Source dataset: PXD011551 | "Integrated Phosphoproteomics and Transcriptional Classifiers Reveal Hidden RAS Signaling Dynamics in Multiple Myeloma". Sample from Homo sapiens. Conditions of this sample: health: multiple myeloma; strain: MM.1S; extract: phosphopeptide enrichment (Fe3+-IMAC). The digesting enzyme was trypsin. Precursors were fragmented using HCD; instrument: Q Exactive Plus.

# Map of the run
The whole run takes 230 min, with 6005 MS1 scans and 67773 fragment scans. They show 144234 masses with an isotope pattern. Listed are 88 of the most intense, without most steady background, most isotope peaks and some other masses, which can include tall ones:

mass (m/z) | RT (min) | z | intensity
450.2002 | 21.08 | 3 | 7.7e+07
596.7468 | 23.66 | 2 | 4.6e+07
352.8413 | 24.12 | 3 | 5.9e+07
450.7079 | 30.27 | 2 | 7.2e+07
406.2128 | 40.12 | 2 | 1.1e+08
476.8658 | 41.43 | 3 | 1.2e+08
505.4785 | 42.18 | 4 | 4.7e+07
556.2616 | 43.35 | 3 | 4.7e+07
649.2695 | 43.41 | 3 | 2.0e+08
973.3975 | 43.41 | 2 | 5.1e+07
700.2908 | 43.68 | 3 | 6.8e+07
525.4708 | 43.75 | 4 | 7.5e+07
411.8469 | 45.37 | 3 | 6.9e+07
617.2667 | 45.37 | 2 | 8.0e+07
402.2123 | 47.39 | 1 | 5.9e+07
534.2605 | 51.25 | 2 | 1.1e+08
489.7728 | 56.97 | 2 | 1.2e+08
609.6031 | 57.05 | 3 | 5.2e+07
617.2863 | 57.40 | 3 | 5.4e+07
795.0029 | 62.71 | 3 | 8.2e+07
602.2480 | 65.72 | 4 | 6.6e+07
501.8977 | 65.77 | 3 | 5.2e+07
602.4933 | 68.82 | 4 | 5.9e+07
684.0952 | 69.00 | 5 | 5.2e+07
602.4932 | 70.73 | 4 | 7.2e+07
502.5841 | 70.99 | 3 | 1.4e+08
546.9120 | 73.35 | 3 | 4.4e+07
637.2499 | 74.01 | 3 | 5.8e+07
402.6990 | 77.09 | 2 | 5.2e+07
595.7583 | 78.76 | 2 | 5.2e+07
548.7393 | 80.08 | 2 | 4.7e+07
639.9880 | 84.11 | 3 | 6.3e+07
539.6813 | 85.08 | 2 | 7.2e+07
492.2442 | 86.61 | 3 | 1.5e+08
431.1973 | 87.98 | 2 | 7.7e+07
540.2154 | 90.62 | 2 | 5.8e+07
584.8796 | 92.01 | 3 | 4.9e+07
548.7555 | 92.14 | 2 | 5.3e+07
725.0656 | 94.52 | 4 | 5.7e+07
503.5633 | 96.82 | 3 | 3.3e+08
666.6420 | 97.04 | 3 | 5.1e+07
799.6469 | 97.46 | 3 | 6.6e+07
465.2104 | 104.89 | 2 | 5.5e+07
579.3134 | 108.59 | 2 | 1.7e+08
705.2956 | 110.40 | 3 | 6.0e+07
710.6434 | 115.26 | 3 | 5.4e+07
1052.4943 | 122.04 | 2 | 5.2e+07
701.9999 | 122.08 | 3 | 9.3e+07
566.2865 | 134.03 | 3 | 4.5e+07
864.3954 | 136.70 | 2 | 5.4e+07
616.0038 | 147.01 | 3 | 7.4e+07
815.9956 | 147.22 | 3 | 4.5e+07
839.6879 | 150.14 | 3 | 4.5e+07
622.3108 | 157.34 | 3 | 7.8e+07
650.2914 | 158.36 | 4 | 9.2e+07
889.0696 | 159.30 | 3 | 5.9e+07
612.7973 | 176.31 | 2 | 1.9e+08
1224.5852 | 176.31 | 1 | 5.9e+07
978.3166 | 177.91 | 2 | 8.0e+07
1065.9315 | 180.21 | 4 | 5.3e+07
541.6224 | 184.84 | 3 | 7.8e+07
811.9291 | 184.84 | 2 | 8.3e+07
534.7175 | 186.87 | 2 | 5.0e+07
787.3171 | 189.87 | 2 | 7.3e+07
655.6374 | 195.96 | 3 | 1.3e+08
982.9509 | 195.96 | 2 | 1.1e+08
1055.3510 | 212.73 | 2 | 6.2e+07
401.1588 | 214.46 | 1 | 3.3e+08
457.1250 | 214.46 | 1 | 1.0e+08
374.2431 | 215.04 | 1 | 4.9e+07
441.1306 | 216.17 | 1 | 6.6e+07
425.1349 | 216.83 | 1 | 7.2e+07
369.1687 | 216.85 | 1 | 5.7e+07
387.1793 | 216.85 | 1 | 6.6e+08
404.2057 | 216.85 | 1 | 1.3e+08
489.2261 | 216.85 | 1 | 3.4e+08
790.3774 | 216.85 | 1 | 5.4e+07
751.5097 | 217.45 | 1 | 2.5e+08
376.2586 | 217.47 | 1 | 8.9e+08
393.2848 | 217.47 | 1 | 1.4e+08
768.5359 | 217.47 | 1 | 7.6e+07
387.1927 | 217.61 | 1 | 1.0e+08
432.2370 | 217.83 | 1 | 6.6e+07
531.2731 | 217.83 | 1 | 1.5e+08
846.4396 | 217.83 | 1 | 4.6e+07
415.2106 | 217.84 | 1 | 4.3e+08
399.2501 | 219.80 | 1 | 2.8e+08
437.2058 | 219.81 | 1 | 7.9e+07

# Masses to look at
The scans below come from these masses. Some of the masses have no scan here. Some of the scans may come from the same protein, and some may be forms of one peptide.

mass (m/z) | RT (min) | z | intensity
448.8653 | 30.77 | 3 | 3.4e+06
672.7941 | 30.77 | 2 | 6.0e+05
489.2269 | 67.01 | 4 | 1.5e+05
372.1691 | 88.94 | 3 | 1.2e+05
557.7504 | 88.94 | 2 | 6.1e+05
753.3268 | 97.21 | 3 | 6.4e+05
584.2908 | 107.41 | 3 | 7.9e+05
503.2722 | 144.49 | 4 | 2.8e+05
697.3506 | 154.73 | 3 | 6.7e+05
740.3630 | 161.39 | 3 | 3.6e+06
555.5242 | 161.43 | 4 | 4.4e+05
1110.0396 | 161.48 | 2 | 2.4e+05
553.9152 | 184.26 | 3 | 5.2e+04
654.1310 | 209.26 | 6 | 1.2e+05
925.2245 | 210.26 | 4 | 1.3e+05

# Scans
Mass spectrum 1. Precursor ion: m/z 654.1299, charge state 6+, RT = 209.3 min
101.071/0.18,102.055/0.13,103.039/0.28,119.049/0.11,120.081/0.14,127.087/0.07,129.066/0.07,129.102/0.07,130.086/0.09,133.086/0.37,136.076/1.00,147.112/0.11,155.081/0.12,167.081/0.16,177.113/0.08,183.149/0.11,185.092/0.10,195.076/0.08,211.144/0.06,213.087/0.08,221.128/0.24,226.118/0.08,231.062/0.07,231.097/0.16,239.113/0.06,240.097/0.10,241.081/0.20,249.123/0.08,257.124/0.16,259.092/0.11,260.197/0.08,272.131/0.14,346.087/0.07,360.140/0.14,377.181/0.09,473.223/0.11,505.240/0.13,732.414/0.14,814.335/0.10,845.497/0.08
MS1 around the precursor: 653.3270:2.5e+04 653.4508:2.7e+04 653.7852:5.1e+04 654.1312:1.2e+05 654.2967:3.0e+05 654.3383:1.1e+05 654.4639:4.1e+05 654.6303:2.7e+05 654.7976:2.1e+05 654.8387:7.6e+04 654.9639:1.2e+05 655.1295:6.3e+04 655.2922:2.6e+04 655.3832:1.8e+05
Annotated peaks: y1 at 147.112, y2 at 260.197, y6 at 732.414, y7 at 845.497, b2 at 249.123, b3 at 377.181, b4 at 505.240, y1-H2O at 129.102, y1-NH3 at 130.086, a2 at 221.128, int. AGP at 226.118, int. DDD at 346.087, int. TEE at 360.140, int. LTEE at 473.223, imm Q at 101.071, imm E at 102.055, imm F at 120.081, imm Y at 136.076
First choice: TFQQIQEEEDDDYPGSYS(ph)PQDPSAGPLLTEELIK [less likely, 20%]; TFQQIQEEEDDDYPGSY(ph)SPQDPSAGPLLTEELIK [less likely, 15%]; TFQQIQEEEDDDY(ph)PGSYSPQDPSAGPLLTEELIK [less likely, 15%]; other [about even, 50%]

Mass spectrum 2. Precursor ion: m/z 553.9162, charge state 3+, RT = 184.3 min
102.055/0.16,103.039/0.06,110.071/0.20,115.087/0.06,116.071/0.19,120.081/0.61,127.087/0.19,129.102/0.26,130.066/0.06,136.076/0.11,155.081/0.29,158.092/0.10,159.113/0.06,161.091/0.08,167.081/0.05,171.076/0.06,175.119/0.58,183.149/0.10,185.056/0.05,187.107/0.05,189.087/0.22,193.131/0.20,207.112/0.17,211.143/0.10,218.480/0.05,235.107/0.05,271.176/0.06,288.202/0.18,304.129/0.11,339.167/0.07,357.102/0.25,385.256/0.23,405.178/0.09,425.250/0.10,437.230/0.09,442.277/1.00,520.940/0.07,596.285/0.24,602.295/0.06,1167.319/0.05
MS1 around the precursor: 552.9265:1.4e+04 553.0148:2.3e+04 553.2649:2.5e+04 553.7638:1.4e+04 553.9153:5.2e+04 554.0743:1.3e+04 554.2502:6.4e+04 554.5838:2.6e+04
Annotated peaks: y1 at 175.119, y2 at 288.202, y3 at 385.256, y3^2 at 193.131, y4 at 442.277, b2 at 189.087, y1-NH3 at 158.092, y2-NH3 at 271.176, y4-NH3 at 425.250, b2-H2O at 171.076, b4-H2O at 405.178, a2 at 161.091, int. GP-CO at 127.087, int. GP at 155.081, int. SV-CO at 159.113, int. PI-CO at 183.149, int. SV at 187.107, int. SF-CO at 207.112, int. PI at 211.143, int. SF at 235.107, imm E at 102.055, imm F at 120.081
First choice: TSFSVGS(ph)DDELGPIR [about even, 45%]; TSFS(ph)VGSDDELGPIR [about even, 40%]; other [less likely, 15%]

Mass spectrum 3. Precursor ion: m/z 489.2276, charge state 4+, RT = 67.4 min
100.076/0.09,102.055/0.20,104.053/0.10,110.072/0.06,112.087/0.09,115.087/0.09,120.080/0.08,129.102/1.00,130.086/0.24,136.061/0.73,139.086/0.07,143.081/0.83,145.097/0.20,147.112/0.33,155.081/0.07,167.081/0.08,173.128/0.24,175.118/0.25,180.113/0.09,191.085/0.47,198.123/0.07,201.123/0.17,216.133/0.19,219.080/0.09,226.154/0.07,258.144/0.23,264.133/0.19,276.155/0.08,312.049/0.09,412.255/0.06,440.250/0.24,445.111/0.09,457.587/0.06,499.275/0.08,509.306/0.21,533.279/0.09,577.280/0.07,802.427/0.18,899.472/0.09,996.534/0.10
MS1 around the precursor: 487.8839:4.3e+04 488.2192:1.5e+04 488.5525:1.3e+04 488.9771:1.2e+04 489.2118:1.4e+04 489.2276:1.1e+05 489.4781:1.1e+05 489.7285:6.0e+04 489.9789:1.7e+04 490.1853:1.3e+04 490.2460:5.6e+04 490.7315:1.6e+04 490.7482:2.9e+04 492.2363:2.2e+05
Annotated peaks: y1 at 147.112, y2 at 276.155, y5 at 577.280, y7 at 802.427, y8 at 899.472, y9 at 996.534, b2 at 201.123, y1-H2O at 129.102, y1-NH3 at 130.086, y2-H2O at 258.144, y10-H3PO4^2 at 533.279, a2 at 173.128, imm E at 102.055, imm M at 104.053
First choice: LSMEDSKS(ph)PPPKATEEK [highly likely, 95%]

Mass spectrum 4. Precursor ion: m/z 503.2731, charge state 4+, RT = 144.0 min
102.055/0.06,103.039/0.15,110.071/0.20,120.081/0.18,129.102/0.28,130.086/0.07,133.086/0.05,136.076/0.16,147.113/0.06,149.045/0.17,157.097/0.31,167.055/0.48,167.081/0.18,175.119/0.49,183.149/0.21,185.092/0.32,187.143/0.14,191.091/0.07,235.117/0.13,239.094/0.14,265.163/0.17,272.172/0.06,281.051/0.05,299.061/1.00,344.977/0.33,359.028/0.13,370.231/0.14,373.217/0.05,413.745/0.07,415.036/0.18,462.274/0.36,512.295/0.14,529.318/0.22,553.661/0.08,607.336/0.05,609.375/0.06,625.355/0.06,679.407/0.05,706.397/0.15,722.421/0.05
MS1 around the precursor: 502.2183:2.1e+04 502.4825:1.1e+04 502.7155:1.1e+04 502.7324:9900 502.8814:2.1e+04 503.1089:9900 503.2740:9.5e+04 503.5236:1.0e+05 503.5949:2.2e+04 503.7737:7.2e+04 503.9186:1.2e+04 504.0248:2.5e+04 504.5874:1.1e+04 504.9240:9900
Annotated peaks: y1 at 175.119, y4 at 529.318, y4^2 at 265.163, y6^2 at 370.231, y7^2 at 413.745, y8^2 at 462.274, y15^3 at 553.661, b2 at 185.092, y4-NH3 at 512.295, b2-H2O at 167.081, a2 at 157.097
First choice: SPS(ph)PLRGNVVPSPLPTRR [more likely than not, 65%]; S(ph)PSPLRGNVVPSPLPTRR [less likely, 20%]

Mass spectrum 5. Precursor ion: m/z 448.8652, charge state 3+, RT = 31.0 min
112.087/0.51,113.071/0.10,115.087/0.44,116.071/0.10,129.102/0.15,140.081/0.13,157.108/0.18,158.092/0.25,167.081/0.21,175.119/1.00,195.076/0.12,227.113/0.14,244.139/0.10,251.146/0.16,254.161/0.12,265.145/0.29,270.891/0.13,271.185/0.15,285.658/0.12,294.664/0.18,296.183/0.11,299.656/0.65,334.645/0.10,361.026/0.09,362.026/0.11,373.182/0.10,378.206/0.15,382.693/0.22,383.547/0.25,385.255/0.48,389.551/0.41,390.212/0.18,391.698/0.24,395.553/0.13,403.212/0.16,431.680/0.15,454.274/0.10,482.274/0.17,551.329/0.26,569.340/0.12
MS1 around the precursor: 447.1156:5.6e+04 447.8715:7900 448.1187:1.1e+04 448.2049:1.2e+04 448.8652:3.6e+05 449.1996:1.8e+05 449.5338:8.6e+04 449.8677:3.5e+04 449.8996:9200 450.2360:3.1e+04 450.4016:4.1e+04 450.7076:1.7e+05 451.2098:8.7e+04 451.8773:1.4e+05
Annotated peaks: y1 at 175.119, y3 at 385.255, b2 at 244.139, b3 at 373.182, b4^2 at 265.145, y1-H2O at 157.108, y1-NH3 at 158.092, y4-H3PO4 at 454.274, y5-H3PO4 at 551.329, b2-NH3 at 227.113, b5-H3PO4^2 at 299.656, b7-H3PO4^2 at 431.680, imm R-NH3 at 112.087
First choice: SRERS(ph)PS(ph)PLR [almost certain, 99%]

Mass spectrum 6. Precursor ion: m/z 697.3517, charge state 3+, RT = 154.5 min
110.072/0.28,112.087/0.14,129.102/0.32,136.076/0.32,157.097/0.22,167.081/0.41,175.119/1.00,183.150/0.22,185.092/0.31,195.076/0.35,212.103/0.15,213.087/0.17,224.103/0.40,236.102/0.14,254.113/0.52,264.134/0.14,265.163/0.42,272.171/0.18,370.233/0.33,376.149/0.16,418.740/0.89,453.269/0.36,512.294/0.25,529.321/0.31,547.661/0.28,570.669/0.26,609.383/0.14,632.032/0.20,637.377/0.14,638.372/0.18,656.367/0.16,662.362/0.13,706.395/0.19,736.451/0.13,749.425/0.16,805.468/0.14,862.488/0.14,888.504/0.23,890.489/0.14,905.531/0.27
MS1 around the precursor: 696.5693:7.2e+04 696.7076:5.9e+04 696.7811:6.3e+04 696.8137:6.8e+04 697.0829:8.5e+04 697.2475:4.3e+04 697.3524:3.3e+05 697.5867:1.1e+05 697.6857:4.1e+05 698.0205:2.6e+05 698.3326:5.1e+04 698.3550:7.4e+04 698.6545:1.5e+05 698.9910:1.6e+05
Annotated peaks: y1 at 175.119, y4 at 529.321, y4^2 at 265.163, y6^2 at 370.233, b2 at 185.092, y4-NH3 at 512.294, y8-H3PO4 at 905.531, y8-H3PO4^2 at 453.269, b2-H2O at 167.081, b3-H3PO4 at 254.113, b9-H3PO4 at 890.489, a2 at 157.097, int. PLRGNV at 637.377, imm R-NH3 at 112.087
First choice: SPS(ph)PLRGNVVPS(ph)PLPTRR [more likely than not, 80%]; S(ph)PSPLRGNVVPS(ph)PLPTRR [less likely, 10%]

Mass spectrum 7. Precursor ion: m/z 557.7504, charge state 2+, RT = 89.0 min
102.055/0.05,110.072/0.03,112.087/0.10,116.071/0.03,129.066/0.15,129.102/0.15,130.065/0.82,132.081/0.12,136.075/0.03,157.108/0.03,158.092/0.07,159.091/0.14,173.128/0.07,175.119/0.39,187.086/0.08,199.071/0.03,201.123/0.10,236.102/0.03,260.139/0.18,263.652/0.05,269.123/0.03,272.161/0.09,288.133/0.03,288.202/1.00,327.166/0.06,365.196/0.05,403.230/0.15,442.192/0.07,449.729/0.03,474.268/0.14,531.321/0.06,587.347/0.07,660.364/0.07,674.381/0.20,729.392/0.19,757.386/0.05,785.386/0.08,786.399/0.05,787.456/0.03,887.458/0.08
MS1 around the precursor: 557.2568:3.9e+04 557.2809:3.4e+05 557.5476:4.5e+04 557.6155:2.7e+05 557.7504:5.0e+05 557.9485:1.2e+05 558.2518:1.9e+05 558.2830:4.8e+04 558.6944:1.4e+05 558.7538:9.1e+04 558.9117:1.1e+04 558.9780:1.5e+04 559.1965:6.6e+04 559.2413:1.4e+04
Annotated peaks: y1 at 175.119, y2 at 288.202, y3 at 403.230, y4 at 531.321, y5 at 660.364, b2 at 288.133, y1-H2O at 157.108, y1-NH3 at 158.092, y6-H3PO4 at 729.392, y6-H3PO4^2 at 365.196, a2 at 260.139, imm E at 102.055, imm R-NH3 at 112.087, imm W at 159.091
First choice: TWS(ph)EKDLR [almost certain, 99%]

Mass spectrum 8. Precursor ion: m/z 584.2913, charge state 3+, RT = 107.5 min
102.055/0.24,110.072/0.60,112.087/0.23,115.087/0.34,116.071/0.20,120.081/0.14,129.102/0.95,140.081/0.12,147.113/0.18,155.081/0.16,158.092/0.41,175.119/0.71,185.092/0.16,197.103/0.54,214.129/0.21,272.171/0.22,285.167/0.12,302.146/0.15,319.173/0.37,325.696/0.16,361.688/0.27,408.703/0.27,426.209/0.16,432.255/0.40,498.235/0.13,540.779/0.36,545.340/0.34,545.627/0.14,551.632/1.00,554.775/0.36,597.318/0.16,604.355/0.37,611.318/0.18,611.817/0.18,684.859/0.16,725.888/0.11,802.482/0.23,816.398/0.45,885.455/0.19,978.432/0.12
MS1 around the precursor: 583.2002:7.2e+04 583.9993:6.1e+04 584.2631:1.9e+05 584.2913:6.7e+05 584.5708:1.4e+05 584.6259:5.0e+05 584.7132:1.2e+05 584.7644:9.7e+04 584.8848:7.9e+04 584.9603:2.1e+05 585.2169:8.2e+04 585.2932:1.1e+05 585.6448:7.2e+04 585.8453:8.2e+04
Annotated peaks: y1 at 175.119, y3 at 319.173, y4 at 432.255, y5 at 545.340, y8 at 802.482, b2 at 214.129, b3 at 285.167, y1-NH3 at 158.092, y3-NH3 at 302.146, y13-H3PO4^2 at 684.859, b2-NH3 at 197.103, b7-H3PO4^2 at 361.688, b8-H3PO4^2 at 426.209, b10-H3PO4^2 at 498.235, b11-H3PO4^2 at 554.775, b12-H3PO4^2 at 611.318, prec-H3PO4^3 at 551.632, imm E at 102.055, imm R-NH3 at 112.087, b12-H3PO4^2 isotope at 611.817
First choice: GRAPS(ph)RDEGSLLLGSR [almost certain, 99%]

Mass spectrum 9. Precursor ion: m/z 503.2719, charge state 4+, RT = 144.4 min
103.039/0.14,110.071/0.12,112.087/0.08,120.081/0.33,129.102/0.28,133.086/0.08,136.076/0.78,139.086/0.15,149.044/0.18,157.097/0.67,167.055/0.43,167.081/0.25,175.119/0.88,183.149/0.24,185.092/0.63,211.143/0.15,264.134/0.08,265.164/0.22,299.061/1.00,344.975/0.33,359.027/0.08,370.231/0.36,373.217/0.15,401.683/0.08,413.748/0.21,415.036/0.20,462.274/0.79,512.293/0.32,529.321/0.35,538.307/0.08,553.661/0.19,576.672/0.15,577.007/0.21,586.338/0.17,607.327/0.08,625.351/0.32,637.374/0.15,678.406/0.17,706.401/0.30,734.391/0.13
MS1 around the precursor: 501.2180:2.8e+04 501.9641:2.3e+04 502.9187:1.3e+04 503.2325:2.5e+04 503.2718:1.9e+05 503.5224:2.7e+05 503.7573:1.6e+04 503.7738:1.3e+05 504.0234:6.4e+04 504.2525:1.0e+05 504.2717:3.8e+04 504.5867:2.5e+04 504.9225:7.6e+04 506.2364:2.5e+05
Annotated peaks: y1 at 175.119, y4 at 529.321, y4^2 at 265.164, y6^2 at 370.231, y7^2 at 413.748, y8^2 at 462.274, y15^3 at 553.661, b2 at 185.092, y4-NH3 at 512.293, b2-H2O at 167.081, a2 at 157.097, int. PL-CO at 183.149, int. PL at 211.143, int. PLRGN at 538.307, int. PLRGNV at 637.374, imm R-NH3 at 112.087
First choice: SPS(ph)PLRGNVVPSPLPTRR [more likely than not, 70%]; S(ph)PSPLRGNVVPSPLPTRR [less likely, 20%]

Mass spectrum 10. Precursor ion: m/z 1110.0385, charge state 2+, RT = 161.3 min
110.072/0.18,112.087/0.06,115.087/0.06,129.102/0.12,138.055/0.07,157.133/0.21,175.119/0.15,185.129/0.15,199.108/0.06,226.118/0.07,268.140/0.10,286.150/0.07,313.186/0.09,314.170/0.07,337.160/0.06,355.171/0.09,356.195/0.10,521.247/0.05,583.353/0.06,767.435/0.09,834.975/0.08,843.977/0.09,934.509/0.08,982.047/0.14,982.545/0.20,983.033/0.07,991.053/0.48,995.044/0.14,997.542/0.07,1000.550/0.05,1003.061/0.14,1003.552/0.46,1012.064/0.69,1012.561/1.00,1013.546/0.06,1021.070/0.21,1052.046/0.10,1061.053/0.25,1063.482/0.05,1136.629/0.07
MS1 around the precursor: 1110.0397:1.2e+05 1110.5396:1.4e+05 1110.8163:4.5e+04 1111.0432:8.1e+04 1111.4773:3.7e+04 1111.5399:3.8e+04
Annotated peaks: y1 at 175.119, y5 at 583.353, y7 at 767.435, y11 at 1136.629, b2 at 286.150, y3-NH3 at 356.195, y16-H3PO4^2 at 834.975, b2-H2O at 268.140, b3-H3PO4 at 355.171, prec-H3PO4^2 at 1061.053, imm R-NH3 at 112.087
First choice: ERS(ph)PS(ph)PLRGNVVPSPLPTR [highly likely, 90%]

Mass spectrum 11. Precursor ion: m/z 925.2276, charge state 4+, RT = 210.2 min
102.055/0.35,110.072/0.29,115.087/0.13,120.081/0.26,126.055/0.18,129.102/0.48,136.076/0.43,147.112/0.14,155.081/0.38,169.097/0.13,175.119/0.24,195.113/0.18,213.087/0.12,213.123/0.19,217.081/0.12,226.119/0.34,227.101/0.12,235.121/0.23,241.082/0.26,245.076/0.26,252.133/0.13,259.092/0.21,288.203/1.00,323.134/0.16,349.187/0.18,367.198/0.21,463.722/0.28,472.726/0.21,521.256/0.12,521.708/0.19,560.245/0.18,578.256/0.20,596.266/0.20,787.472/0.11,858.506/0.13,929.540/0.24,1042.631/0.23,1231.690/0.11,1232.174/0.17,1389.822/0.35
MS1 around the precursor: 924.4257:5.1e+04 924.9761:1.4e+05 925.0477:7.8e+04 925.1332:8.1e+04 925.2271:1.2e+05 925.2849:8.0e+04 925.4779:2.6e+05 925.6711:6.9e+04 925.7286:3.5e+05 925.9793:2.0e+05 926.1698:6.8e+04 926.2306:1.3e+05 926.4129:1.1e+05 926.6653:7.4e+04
Annotated peaks: y1 at 175.119, y2 at 288.203, y7 at 787.472, y8 at 858.506, y9 at 929.540, y10 at 1042.631, y13 at 1389.822, y27^2 at 1231.690, b7-H3PO4 at 596.266, a1 at 102.055, int. PGA at 226.119, int. PGP at 252.133, int. PGPP at 349.187, imm H at 110.072
First choice: EAAS(ph)PGTPGPPPPPPAASGPGPGAAAAPHLLAASILADLR [about even, 45%]; EAASPGT(ph)PGPPPPPPAASGPGPGAAAAPHLLAASILADLR [less likely, 15%]; other [about even, 40%]

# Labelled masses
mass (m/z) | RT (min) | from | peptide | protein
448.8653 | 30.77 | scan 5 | SRERS(ph)PS(ph)PLR | CARHSP1
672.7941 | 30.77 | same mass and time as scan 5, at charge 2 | SRERS(ph)PS(ph)PLR | CARHSP1
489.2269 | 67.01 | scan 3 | LSMEDSKS(ph)PPPKATEEK | RPRD1B
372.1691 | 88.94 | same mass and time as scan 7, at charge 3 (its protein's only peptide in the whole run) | TWS(ph)EKDLR | CELF1 (rests on one peptide)
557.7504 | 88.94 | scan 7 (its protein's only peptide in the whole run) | TWS(ph)EKDLR | CELF1 (rests on one peptide)
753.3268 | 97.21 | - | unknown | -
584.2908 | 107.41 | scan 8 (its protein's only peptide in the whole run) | GRAPS(ph)RDEGSLLLGSR | LRRC41 (rests on one peptide)
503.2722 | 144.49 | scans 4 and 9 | SPS(ph)PLRGNVVPSPLPTRR (site uncertain) | CARHSP1
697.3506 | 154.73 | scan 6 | SPS(ph)PLRGNVVPS(ph)PLPTRR (site uncertain) | CARHSP1
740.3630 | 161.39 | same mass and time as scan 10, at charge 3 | ERS(ph)PS(ph)PLRGNVVPSPLPTR | CARHSP1
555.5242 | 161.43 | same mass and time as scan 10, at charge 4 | ERS(ph)PS(ph)PLRGNVVPSPLPTR | CARHSP1
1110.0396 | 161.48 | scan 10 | ERS(ph)PS(ph)PLRGNVVPSPLPTR | CARHSP1
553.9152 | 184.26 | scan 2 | TSFSVGS(ph)DDELGPIR (site uncertain) | ARHGAP35
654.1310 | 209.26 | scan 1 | TFQQIQEEEDDDYPGSYS(ph)PQDPSAGPLLTEELIK (only a guess) | RPRD1B, if the peptide is right
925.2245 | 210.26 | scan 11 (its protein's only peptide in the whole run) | EAAS(ph)PGTPGPPPPPPAASGPGPGAAAAPHLLAASILADLR (only a guess) | KLF16, if the peptide is right (rests on one peptide)

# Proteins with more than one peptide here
- Scans 4, 5, 6, 9 and 10: 3 peptides of Calcium-regulated heat-stable protein 1 (CARHSP1, Q9Y2V2). These scans cover residues 26-47 of its 147 residues.